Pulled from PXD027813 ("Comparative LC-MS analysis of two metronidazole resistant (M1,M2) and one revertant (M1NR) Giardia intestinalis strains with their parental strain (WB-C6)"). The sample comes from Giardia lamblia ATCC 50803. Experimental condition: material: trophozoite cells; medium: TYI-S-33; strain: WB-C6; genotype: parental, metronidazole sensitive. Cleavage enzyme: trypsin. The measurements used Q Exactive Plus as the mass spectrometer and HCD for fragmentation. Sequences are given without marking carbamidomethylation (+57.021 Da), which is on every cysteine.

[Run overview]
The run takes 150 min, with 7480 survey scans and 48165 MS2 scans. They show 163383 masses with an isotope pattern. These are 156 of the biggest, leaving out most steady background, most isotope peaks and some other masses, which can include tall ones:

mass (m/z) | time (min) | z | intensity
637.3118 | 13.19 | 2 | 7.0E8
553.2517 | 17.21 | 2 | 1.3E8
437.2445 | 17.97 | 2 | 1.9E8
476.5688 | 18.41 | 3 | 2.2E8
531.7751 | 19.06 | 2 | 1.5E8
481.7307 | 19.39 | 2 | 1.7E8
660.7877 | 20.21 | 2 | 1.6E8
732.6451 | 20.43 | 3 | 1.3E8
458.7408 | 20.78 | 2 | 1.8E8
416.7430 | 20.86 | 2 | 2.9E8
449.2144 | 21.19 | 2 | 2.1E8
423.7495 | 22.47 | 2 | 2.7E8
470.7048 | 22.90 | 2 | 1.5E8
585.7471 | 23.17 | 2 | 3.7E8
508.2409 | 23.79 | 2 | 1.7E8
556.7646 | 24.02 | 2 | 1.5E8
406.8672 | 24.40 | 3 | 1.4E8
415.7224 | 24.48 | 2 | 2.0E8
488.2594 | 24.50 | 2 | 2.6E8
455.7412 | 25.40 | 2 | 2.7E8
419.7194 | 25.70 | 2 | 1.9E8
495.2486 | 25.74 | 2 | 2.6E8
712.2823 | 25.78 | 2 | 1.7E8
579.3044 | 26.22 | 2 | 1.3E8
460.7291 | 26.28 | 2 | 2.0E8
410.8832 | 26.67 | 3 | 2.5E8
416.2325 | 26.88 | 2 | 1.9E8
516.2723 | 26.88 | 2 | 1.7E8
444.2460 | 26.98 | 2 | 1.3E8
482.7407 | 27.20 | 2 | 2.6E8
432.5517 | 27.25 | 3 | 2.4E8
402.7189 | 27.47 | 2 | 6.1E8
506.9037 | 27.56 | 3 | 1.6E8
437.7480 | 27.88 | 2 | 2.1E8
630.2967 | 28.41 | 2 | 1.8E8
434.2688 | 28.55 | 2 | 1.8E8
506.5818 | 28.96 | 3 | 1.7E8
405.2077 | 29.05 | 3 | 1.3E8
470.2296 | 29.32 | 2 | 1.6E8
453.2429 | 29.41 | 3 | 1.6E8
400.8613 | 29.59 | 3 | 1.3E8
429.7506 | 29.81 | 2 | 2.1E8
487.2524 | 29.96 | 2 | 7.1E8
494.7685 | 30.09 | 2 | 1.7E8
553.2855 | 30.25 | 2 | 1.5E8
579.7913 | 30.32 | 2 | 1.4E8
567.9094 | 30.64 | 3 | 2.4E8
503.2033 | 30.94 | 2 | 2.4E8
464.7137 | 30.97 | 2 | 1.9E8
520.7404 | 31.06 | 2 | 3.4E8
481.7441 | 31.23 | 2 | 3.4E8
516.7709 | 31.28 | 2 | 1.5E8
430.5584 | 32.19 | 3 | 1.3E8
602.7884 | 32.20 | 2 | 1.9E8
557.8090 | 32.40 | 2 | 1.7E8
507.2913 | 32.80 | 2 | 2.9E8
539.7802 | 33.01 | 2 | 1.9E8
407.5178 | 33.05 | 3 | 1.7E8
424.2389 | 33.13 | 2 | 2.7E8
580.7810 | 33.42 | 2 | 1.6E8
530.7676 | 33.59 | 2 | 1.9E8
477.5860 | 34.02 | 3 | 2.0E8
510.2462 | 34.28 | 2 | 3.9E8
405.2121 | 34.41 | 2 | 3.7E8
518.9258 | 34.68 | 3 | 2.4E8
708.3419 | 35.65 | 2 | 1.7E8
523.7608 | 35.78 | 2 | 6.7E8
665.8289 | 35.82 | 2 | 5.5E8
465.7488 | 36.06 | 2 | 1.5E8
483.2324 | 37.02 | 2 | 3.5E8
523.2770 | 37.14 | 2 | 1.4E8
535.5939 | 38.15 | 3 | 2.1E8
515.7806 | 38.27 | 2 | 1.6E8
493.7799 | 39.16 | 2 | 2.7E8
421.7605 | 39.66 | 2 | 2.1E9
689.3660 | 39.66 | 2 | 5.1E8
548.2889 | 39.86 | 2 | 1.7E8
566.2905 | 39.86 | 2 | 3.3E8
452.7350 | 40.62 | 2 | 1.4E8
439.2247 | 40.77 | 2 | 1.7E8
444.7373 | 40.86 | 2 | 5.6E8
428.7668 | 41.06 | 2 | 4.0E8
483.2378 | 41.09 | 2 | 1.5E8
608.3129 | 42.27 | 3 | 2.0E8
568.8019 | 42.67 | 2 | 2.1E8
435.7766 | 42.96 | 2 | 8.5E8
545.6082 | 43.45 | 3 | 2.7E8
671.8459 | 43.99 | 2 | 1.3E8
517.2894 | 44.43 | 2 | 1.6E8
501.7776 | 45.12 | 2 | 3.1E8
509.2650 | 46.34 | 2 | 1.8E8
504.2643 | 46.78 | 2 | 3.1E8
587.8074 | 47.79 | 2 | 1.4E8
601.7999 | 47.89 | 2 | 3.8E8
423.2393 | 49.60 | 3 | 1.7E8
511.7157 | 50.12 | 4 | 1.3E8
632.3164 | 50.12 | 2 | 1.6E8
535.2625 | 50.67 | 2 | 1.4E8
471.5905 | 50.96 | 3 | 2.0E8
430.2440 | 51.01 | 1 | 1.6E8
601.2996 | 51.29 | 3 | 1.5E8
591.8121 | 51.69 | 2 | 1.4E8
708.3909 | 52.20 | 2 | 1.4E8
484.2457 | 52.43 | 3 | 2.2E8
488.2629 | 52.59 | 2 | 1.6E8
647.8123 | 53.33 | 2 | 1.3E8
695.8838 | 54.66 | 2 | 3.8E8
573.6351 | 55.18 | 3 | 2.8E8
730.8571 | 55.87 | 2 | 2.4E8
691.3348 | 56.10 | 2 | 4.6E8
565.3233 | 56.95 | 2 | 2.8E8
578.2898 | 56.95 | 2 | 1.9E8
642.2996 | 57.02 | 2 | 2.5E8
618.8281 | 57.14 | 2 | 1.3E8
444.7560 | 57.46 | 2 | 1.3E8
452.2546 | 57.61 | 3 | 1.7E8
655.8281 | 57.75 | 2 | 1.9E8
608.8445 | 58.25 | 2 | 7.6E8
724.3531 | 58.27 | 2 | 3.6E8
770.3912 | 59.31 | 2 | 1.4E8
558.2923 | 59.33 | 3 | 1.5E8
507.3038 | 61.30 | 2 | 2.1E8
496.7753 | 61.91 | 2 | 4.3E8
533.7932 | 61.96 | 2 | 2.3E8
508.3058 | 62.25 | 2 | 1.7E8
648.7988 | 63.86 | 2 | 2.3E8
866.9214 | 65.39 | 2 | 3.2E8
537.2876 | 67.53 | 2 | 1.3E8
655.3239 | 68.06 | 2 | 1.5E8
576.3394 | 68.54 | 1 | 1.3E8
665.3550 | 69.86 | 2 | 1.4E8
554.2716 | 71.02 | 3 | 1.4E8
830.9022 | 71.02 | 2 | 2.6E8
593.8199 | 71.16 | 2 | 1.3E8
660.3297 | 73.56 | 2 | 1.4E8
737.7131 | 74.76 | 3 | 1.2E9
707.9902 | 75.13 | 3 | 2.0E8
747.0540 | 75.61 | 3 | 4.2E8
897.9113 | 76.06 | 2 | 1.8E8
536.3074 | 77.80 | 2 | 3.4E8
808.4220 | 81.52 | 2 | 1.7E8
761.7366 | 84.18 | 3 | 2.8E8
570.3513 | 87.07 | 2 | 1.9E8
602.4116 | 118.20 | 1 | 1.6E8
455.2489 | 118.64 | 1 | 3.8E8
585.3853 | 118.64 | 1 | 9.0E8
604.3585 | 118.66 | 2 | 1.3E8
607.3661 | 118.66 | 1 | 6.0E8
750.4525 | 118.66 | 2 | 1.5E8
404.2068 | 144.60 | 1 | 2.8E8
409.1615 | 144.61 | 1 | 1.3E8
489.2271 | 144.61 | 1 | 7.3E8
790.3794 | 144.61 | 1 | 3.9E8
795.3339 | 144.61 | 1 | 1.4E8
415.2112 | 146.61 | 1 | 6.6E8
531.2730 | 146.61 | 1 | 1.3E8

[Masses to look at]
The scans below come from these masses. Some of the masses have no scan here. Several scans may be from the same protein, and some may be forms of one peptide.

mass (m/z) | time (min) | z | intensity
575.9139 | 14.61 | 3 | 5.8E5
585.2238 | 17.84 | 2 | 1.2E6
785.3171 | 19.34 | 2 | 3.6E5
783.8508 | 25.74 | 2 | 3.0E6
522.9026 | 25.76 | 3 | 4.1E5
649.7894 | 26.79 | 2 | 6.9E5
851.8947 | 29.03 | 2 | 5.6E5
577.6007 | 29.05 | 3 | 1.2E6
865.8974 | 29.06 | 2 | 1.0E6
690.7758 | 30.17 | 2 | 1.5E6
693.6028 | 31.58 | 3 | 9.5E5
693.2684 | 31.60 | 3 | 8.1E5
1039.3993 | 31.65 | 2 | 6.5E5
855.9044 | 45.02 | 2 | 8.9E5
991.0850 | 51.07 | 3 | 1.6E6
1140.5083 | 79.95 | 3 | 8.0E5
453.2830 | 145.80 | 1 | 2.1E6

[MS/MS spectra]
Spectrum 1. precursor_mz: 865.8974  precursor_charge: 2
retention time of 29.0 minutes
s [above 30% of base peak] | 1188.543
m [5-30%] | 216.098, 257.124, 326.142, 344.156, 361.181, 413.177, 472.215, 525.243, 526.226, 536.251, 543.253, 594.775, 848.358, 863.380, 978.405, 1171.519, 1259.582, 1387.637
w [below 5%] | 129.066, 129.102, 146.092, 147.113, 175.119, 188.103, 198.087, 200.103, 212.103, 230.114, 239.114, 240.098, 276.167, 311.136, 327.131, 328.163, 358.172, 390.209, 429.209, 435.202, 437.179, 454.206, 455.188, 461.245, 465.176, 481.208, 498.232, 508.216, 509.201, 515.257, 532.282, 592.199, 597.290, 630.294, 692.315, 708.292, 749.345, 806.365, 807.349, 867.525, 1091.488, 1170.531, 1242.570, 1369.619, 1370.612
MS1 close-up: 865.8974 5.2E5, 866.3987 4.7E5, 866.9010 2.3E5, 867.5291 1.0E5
Interpreted peaks: y1 = 175.119, y2 = 276.167, y3 = 390.209, y4 = 461.245, y5 = 532.282, y6 = 692.315, y7 = 806.365, y8 = 863.380, y9 = 978.405, y10 = 1091.488, y11 = 1188.543, y11++ = 594.775, y12 = 1259.582, y12++ = 630.294, y13 = 1387.637, b2 = 216.098, b3 = 344.156, b4 = 472.215, b5 = 543.253, y5-NH3 = 515.257, y11-H2O = 1170.531, y11-NH3 = 1171.519, y13-H2O = 1369.619, y13-NH3 = 1370.612, y14-H2O++ = 749.345, b2-H2O = 198.087, b3-H2O = 326.142, b3-NH3 = 327.131, b4-H2O = 454.206, b4-NH3 = 455.188, b5-H2O = 525.243, b5-NH3 = 526.226, a2 = 188.103, int QA = 200.103, int TQ-H2O = 212.103, int TQ = 230.114, int QQ = 257.124, int QQA = 328.163, int TQQ = 358.172, int TQQA = 429.209
Ranked matches:
* NTQQAPLDGNCAANTR: 0.99
Protein: VSP (GL50803_0032933, A0A644F5M7)

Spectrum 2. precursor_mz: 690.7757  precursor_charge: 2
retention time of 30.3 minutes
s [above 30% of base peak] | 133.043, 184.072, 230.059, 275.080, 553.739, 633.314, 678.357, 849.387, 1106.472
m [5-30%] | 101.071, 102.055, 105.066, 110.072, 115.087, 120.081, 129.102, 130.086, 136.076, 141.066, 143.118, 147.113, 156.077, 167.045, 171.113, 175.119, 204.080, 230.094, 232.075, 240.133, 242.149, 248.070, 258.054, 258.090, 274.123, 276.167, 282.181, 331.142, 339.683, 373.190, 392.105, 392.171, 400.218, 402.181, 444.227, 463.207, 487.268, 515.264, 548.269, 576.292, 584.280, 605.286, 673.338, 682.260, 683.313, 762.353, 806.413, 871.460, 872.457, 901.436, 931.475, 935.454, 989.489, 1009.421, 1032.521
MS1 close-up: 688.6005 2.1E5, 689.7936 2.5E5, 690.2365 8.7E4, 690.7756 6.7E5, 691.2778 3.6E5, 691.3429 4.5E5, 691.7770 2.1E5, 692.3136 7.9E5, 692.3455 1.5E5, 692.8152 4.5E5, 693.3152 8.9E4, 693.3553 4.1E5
Interpreted peaks: y1 = 175.119, y3 = 392.171, y4 = 463.207, y5 = 576.292, y6 = 633.314, y7 = 762.353, y8 = 849.387, y9 = 1009.421, y10 = 1106.472, y10++ = 553.739, b2 = 275.080, b2-NH3 = 258.054, a1 = 133.043, p-NH3++ = 682.260, int GL-CO = 143.118, int GL = 171.113, int CS-H2O = 230.059, int PC-CO = 230.094, int GLA = 242.149, int CS = 248.070, int PC = 258.090, int LAGC = 402.181, E immonium = 102.055
Ranked matches:
* CNPCSEGLAGCR: 0.99
Protein: VSP (GL50803_0032933, A0A644F5M7)

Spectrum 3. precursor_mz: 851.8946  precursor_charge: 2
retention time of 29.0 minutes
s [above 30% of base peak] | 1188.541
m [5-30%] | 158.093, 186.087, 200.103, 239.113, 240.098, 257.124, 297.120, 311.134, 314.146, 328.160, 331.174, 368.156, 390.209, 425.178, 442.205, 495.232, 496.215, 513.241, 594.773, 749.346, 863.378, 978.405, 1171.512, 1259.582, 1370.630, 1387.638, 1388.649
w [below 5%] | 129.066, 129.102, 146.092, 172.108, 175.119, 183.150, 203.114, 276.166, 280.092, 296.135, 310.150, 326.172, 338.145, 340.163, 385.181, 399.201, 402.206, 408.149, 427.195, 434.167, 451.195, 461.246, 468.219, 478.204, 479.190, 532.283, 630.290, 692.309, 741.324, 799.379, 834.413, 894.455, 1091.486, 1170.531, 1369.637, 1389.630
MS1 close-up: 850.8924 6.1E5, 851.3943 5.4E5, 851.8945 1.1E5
Interpreted peaks: y1 = 175.119, y2 = 276.166, y3 = 390.209, y4 = 461.246, y5 = 532.283, y6 = 692.309, y8 = 863.378, y9 = 978.405, y10 = 1091.486, y11 = 1188.541, y11++ = 594.773, y12 = 1259.582, y12++ = 630.290, y13 = 1387.638, b2 = 186.087, b3 = 314.146, b4 = 442.205, b5 = 513.241, y11-H2O = 1170.531, y11-NH3 = 1171.512, y13-H2O = 1369.637, y14-H2O++ = 749.346, b3-H2O = 296.135, b3-NH3 = 297.120, b4-NH3 = 425.178, b5-H2O = 495.232, b5-NH3 = 496.215, a2 = 158.093, int AQ-CO = 172.108, int AQ = 200.103, int QQ = 257.124, int PLD = 326.172, int AQQ = 328.160, int AQQA = 399.201, y13-H2O M+1 = 1370.630, y13 M+1 = 1388.649
Ranked matches:
* NAQQAPLDGNCAANTR via the M+2 peak: 0.99
Protein: a variant or close relative of VSP (GL50803_0032933, A0A644F5M7)

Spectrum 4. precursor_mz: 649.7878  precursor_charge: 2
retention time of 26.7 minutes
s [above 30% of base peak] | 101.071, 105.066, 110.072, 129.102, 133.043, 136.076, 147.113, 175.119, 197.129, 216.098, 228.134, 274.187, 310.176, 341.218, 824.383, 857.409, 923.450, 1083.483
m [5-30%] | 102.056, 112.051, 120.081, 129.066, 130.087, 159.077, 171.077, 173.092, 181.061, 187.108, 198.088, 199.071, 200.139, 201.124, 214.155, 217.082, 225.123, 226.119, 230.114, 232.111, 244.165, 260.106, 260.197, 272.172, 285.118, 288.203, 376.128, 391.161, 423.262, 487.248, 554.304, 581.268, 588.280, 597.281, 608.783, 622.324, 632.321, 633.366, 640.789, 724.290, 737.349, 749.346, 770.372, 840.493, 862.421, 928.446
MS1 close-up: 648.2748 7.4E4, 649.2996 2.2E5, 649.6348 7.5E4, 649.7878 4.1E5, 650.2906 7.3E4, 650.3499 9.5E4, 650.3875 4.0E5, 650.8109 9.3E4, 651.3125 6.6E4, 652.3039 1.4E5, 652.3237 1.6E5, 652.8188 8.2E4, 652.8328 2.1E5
Interpreted peaks: y1 = 147.113, y2 = 260.197, y5 = 622.324, y6 = 737.349, y7 = 824.383, y8 = 923.450, y9 = 1083.483, b2 = 216.098, b3 = 376.128, y1-H2O = 129.102, y1-NH3 = 130.087, b2-H2O = 198.088, b2-NH3 = 199.071, p-H2O++ = 640.789, Q immonium = 101.071, C(cam) immonium = 133.043
Ranked matches:
* SQCVSDCTTLK: 0.99
Protein: VSP (GL50803_0032933, A0A644F5M7)

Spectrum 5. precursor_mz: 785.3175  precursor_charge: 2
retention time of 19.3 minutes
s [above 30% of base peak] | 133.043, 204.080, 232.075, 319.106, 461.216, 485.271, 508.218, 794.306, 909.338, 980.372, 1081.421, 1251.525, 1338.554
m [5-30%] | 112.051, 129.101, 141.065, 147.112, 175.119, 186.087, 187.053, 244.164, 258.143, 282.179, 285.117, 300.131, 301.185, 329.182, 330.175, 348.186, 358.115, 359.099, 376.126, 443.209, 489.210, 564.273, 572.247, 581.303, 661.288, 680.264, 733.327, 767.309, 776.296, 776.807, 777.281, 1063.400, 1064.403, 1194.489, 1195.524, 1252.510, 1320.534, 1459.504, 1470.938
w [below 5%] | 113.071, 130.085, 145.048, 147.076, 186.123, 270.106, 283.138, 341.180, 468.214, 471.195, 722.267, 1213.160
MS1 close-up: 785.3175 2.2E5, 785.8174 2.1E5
Interpreted peaks: y1 = 147.112, y3 = 348.186, y4 = 508.218, y6 = 680.264, y7 = 794.306, y8 = 909.338, y9 = 980.372, y10 = 1081.421, y11 = 1194.489, y12 = 1251.525, y13 = 1338.554, b2 = 232.075, b3 = 319.106, b4 = 376.126, b5 = 489.210, b7 = 661.288, y1-H2O = 129.101, y1-NH3 = 130.085, y3-H2O = 330.175, y7-H2O = 776.296, y7-NH3 = 777.281, y10-H2O = 1063.400, y10-NH3 = 1064.403, y13-H2O = 1320.534, b4-H2O = 358.115, b5-H2O = 471.195, b6-H2O = 572.247, a1 = 133.043, a2 = 204.080, a5 = 461.216, p-NH3++ = 776.807, int SGL = 258.143, int ASGL = 329.182
Ranked matches:
* CASGLTADNGDCSNK: 0.99
Protein: VSP (GL50803_0032933, A0A644F5M7)

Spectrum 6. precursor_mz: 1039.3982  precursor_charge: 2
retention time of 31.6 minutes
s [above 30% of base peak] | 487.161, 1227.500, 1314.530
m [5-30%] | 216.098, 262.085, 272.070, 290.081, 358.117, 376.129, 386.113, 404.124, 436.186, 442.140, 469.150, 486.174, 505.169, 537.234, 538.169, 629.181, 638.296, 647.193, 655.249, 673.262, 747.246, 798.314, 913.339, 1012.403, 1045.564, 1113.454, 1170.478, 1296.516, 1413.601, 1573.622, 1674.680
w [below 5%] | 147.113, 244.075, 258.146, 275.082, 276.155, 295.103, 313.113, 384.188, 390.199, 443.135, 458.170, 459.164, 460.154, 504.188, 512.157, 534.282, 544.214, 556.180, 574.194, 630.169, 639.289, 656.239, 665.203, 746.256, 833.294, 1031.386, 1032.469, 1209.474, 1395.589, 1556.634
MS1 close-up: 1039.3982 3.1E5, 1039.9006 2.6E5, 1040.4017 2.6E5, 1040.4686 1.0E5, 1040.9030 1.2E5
Interpreted peaks: y1 = 147.113, y2 = 276.155, y3 = 436.186, y4 = 537.234, y6 = 798.314, y7 = 913.339, y8 = 1012.403, y9 = 1113.454, y10 = 1170.478, y11 = 1227.500, y12 = 1314.530, y13 = 1413.601, y14 = 1573.622, y15 = 1674.680, b2 = 290.081, b3 = 404.124, b4 = 505.169, b5 = 665.203, y2-H2O = 258.146, y12-H2O = 1296.516, y13-H2O = 1395.589, b2-H2O = 272.070, b3-H2O = 386.113, b4-H2O = 487.161, b5-H2O = 647.193, b6-H2O = 746.256, b6-NH3 = 747.246, b7-H2O = 833.294, a2 = 262.085, a3 = 376.129, int NT = 216.098, int CN = 275.082
Ranked matches:
* ECNTCVSGGTVDCTTCEK: 0.99
Protein: VSP (GL50803_0032933, A0A644F5M7)

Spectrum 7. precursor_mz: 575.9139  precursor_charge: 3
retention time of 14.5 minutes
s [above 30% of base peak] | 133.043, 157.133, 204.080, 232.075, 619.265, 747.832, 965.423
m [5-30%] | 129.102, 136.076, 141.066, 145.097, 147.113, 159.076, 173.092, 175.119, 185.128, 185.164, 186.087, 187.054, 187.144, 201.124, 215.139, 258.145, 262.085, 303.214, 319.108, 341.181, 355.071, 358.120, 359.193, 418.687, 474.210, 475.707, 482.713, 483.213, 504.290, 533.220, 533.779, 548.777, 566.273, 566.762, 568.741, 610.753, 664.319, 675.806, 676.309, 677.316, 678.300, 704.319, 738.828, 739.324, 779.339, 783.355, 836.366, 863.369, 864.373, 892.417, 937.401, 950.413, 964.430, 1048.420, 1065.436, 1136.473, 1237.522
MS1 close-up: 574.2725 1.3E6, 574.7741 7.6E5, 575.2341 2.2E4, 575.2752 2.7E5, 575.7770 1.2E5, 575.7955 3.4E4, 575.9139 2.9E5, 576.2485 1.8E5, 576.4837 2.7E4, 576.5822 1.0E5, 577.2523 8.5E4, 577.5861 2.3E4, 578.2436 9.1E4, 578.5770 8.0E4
Compared with scan 5, the neutral mass is about 156.10 Da heavier. Recurring here: that scan's b2 and b3. Moved by the same mass: that scan's y1 to 303.214 (y2 here), y3 to 504.290 (y4 here), y4 to 664.319 (y5 here), y6 to 836.366 (y7 here), y7 to 950.413 (y8 here).
Interpreted peaks: y1 = 175.119, y2 = 303.214, y4 = 504.290, y5 = 664.319, y6 = 779.339, y7 = 836.366, y7++ = 418.687, y8 = 950.413, y8++ = 475.707, y9 = 1065.436, y9++ = 533.220, y10 = 1136.473, y10++ = 568.741, y11 = 1237.522, y11++ = 619.265, y12++ = 675.806, y13++ = 704.319, y14++ = 747.832, y15++ = 783.355, b2 = 232.075, b3 = 319.108, y9-NH3 = 1048.420, y11-NH3++ = 610.753, y14-H2O++ = 738.828, y14-NH3++ = 739.324, b4-H2O = 358.120, a1 = 133.043, a2 = 204.080, p++ = 863.369, int AS-H2O = 141.066, int TA-CO = 145.097, int AS = 159.076, int TA = 173.092, int LT-CO = 187.144, int LT = 215.139, int SGL = 258.145, int SGLT = 359.193, y12++ M+1 = 676.309
Ranked matches:
* CASGLTADNGDCSNKR: 0.99
Protein: VSP (GL50803_0032933, A0A644F5M7)

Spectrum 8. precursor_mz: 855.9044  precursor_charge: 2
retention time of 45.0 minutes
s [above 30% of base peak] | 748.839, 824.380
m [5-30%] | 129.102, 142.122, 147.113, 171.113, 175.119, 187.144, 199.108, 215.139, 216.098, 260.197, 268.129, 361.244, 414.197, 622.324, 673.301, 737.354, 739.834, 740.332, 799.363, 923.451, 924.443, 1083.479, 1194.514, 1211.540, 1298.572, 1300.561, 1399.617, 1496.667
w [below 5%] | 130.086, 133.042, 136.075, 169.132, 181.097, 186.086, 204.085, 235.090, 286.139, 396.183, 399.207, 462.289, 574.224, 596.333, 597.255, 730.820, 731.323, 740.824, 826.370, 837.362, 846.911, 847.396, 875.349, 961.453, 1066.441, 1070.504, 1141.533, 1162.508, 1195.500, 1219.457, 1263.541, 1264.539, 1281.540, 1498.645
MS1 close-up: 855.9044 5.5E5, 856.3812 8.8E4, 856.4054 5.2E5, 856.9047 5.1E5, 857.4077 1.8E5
Against scan 4, the neutral mass is about 412.23 Da heavier. Recurring here: that scan's y1, y2, y5, y6, y7, y8 and y9.
Interpreted peaks: y1 = 147.113, y2 = 260.197, y3 = 361.244, y4 = 462.289, y5 = 622.324, y6 = 737.354, y7 = 824.380, y8 = 923.451, y9 = 1083.479, y10 = 1211.540, y11 = 1298.572, y12 = 1399.617, y13 = 1496.667, y13++ = 748.839, y14++ = 799.363, b2 = 215.139, y1-H2O = 129.102, y1-NH3 = 130.086, y10-NH3 = 1194.514, y11-NH3 = 1281.540, y13-H2O++ = 739.834, y13-NH3++ = 740.332, a2 = 187.144, p-NH3++ = 847.396, int TP-CO = 171.113, int TP-H2O = 181.097, int TP = 199.108, int SQ = 216.098, int PTS-H2O = 268.129, int PTS = 286.139, int PTSQ = 414.197, int PTSQCV = 673.301, C(cam) immonium = 133.042
Ranked matches:
* LTPTSQCVSDCTTLK: 0.99
Protein: VSP (GL50803_0032933, A0A644F5M7)

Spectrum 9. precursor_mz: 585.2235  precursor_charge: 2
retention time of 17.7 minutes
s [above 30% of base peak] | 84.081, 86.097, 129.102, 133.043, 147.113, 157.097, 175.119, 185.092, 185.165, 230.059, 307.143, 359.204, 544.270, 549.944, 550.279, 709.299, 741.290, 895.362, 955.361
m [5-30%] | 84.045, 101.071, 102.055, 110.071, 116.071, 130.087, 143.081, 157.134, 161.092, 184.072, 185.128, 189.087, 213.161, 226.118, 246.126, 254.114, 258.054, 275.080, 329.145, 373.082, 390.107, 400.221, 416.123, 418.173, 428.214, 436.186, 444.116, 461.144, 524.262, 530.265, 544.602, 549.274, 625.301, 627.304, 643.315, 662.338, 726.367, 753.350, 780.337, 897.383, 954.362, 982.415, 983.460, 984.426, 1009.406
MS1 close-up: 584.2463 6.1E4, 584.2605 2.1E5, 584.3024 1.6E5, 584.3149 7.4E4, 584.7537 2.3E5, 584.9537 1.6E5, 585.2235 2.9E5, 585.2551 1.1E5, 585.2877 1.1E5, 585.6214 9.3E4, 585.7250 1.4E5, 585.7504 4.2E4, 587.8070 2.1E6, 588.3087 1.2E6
Interpreted peaks: y1 = 147.113, y2 = 307.143, y3 = 436.186, y4 = 549.274, y5 = 709.299, y6 = 780.337, y7 = 895.362, y8 = 1009.406, b2 = 275.080, b3 = 390.107, b4 = 461.144, y1-H2O = 129.102, y1-NH3 = 130.087, y3-H2O = 418.173, b2-NH3 = 258.054, b3-NH3 = 373.082, b4-NH3 = 444.116, a1 = 133.043, E-H2O immonium = 84.045, K-NH3 immonium = 84.081, L/I immonium = 86.097, E immonium = 102.055
Ranked matches:
* CNDACIECK: 0.99
Protein: VSP (GL50803_0032933, A0A644F5M7)

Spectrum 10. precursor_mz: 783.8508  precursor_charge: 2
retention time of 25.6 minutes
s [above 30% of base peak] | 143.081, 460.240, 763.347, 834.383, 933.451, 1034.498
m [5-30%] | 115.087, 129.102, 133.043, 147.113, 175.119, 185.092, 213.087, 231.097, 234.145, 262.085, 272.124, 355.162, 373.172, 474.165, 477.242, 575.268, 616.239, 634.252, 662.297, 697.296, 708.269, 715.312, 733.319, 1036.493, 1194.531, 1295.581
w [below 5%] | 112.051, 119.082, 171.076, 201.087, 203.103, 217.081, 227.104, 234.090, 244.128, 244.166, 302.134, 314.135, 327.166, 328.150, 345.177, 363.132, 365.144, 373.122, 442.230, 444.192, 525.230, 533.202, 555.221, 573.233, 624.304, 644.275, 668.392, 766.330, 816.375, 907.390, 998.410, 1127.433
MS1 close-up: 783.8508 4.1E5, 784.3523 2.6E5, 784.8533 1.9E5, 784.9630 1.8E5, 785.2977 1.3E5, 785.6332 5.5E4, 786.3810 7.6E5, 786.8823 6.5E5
Interpreted peaks: y1 = 147.113, y2 = 234.145, y4 = 460.240, y5 = 575.268, y6 = 662.297, y7 = 763.347, y8 = 834.383, y9 = 933.451, y10 = 1034.498, y11 = 1194.531, y12 = 1295.581, b2 = 143.081, b3 = 272.124, b4 = 373.172, b5 = 533.202, b6 = 634.252, b7 = 733.319, y1-H2O = 129.102, y3-H2O = 345.177, y4-H2O = 442.230, y8-H2O = 816.375, b4-H2O = 355.162, b6-H2O = 616.239, b7-H2O = 715.312, a2 = 115.087, a3 = 244.128, int DP-CO = 185.092, int AE = 201.087, int ET-CO = 203.103, int DP = 213.087, int ES = 217.081, int PE = 227.104, int ET = 231.097, int TC-CO = 234.090, int TC = 262.085, int AET = 302.134, int PES = 314.135, int TCT = 363.132, C(cam) immonium = 133.043
Ranked matches:
* AAETCTVATSDPESK: 0.99
Protein: VSP (GL50803_0032933, A0A644F5M7)

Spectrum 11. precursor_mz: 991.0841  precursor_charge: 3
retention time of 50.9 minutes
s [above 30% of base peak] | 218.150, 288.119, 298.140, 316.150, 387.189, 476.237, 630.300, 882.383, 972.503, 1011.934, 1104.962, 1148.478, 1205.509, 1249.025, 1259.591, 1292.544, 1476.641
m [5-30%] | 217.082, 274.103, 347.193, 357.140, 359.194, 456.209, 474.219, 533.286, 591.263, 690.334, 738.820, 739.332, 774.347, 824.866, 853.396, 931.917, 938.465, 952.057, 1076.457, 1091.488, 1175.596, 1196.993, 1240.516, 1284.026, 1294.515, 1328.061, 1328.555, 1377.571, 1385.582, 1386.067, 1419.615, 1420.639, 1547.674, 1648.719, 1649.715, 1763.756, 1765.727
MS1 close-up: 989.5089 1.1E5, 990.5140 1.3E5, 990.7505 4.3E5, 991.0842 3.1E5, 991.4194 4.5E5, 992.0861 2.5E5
Interpreted peaks: y2 = 218.150, y3 = 347.193, y4 = 476.237, y5 = 591.263, y6 = 690.334, y7 = 853.396, y9 = 1091.488, y11 = 1259.591, y11++ = 630.300, y12 = 1419.615, y13 = 1476.641, y13++ = 738.820, y14 = 1547.674, y14++ = 774.347, y15 = 1648.719, y15++ = 824.866, y16 = 1763.756, y16++ = 882.383, y17++ = 931.917, y18++ = 1011.934, y19++ = 1076.457, y20++ = 1104.962, y21++ = 1148.478, y22++ = 1205.509, y23++ = 1249.025, y24++ = 1292.544, y25++ = 1328.061, y26++ = 1385.582, b3 = 316.150, b4 = 387.189, b5 = 474.219, y22-NH3++ = 1196.993, y23-NH3++ = 1240.516, y24-NH3++ = 1284.026, b3-H2O = 298.140, b5-H2O = 456.209, a4 = 359.194, int TD = 217.082, int DAS = 274.103, int TDA = 288.119, y25++ M+1 = 1328.555, y15 M+1 = 1649.715
Ranked matches:
* VTDASSNSGECVDTAGCPATHYVDEEAK via the M+1 peak: 0.99
Protein: VSP (GL50803_0032933, A0A644F5M7)

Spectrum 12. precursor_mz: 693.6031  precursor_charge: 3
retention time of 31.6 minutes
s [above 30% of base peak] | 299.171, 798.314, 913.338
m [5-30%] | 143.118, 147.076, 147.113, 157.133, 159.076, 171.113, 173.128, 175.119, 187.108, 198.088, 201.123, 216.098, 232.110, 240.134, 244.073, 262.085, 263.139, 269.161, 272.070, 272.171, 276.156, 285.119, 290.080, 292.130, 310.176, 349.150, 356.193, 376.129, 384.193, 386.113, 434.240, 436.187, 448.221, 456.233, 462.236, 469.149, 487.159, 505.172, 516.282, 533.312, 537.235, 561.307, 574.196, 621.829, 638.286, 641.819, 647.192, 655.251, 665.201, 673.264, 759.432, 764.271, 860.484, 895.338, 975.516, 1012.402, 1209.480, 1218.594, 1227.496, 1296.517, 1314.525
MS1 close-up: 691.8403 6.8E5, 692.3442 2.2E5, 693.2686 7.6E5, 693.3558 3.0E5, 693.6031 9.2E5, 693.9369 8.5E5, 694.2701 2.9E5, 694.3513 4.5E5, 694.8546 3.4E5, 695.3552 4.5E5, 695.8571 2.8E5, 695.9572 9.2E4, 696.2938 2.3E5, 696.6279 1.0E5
Interpreted peaks: y1 = 147.113, y2 = 276.156, y3 = 436.187, y4 = 537.235, y5 = 638.286, y6 = 798.314, y7 = 913.338, y8 = 1012.402, y11 = 1227.496, y12 = 1314.525, b2 = 290.080, b4 = 505.172, b5 = 665.201, b6 = 764.271, y7-H2O = 895.338, y11-H2O = 1209.480, y12-H2O = 1296.517, b2-H2O = 272.070, b3-H2O = 386.113, b4-H2O = 487.159, b5-H2O = 647.192, a2 = 262.085, a3 = 376.129, int GT = 159.076, int TV-CO = 173.128, int VS = 187.108, int NT-H2O = 198.088, int TV = 201.123, int NT = 216.098
Ranked matches:
* ECNTCVSGGTVDCTTCEK via the M+1 peak: 0.99
Protein: VSP (GL50803_0032933, A0A644F5M7)

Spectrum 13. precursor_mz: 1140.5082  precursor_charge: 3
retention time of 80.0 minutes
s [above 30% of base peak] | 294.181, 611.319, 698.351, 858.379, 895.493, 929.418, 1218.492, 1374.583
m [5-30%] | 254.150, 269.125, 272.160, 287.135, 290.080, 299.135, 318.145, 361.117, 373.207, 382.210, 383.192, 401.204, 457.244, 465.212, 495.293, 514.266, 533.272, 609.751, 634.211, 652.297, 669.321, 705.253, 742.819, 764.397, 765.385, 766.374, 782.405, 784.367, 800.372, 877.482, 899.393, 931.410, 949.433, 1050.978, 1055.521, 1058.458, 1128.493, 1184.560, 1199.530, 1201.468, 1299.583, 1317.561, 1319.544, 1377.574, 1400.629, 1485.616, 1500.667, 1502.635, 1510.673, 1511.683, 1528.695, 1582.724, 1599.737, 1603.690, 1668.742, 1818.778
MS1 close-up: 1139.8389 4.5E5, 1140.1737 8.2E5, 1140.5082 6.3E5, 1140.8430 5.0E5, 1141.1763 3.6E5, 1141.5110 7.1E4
Interpreted peaks: y2 = 294.181, y3 = 457.244, y4 = 514.266, y5 = 611.319, y6 = 698.351, y7 = 858.379, y8 = 929.418, y8++ = 465.212, y9 = 1058.458, y10 = 1218.492, y10++ = 609.751, y11 = 1317.561, y12 = 1374.583, y13 = 1502.635, y14 = 1603.690, y16 = 1818.778, b3 = 272.160, b4 = 401.204, b7 = 669.321, b8 = 782.405, b9 = 895.493, b10 = 1055.521, b11 = 1184.560, b12 = 1299.583, b13 = 1400.629, b14 = 1528.695, b15 = 1599.737, y10-NH3 = 1201.468, y13-NH3 = 1485.616, y13-H2O++ = 742.819, b3-H2O = 254.150, b4-H2O = 383.192, b7-NH3 = 652.297, b8-H2O = 764.397, b9-H2O = 877.482, b14-H2O = 1510.673, b16-H2O = 1668.742, a4 = 373.207, int PGN = 269.125, int QAS = 287.135, int CE = 290.080, int PGY = 318.145, int CEA = 361.117, int PGNL = 382.210, int PGNLI = 495.293, b14-H2O M+1 = 1511.683
Ranked matches:
* IGTEPGNLICEDTQASQTQGVCEACSPGYFK via the M+2 peak: 0.99
Protein: VSP (GL50803_0032933, A0A644F5M7)

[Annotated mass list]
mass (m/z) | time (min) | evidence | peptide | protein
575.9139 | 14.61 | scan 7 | CASGLTADNGDCSNKR | VSP (A0A644F5M7)
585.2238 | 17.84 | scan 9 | CNDACIECK | VSP (A0A644F5M7)
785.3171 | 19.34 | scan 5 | CASGLTADNGDCSNK | VSP (A0A644F5M7)
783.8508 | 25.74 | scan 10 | AAETCTVATSDPESK | VSP (A0A644F5M7)
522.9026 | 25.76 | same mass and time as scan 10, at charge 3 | AAETCTVATSDPESK | VSP (A0A644F5M7)
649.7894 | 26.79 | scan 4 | SQCVSDCTTLK | VSP (A0A644F5M7)
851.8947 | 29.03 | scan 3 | NAQQAPLDGNCAANTR via the M+2 peak | a variant or close relative of VSP (A0A644F5M7)
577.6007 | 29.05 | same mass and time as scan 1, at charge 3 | NTQQAPLDGNCAANTR | VSP (A0A644F5M7)
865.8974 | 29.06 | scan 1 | NTQQAPLDGNCAANTR | VSP (A0A644F5M7)
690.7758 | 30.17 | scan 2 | CNPCSEGLAGCR | VSP (A0A644F5M7)
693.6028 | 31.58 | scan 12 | ECNTCVSGGTVDCTTCEK via the M+1 peak | VSP (A0A644F5M7)
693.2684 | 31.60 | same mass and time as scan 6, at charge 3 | ECNTCVSGGTVDCTTCEK | VSP (A0A644F5M7)
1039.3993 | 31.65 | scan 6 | ECNTCVSGGTVDCTTCEK | VSP (A0A644F5M7)
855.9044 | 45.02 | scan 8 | LTPTSQCVSDCTTLK | VSP (A0A644F5M7)
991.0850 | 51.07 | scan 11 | VTDASSNSGECVDTAGCPATHYVDEEAK via the M+1 peak | VSP (A0A644F5M7)
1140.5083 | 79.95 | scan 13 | IGTEPGNLICEDTQASQTQGVCEACSPGYFK via the M+2 peak | VSP (A0A644F5M7)
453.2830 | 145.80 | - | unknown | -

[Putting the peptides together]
- Scans 1, 2, 3, 4, 5, 6, 7, 8, 9, 10, 11, 12 and 13: 12 peptides of VSP (GL50803_0032933, A0A644F5M7) or of its close relatives.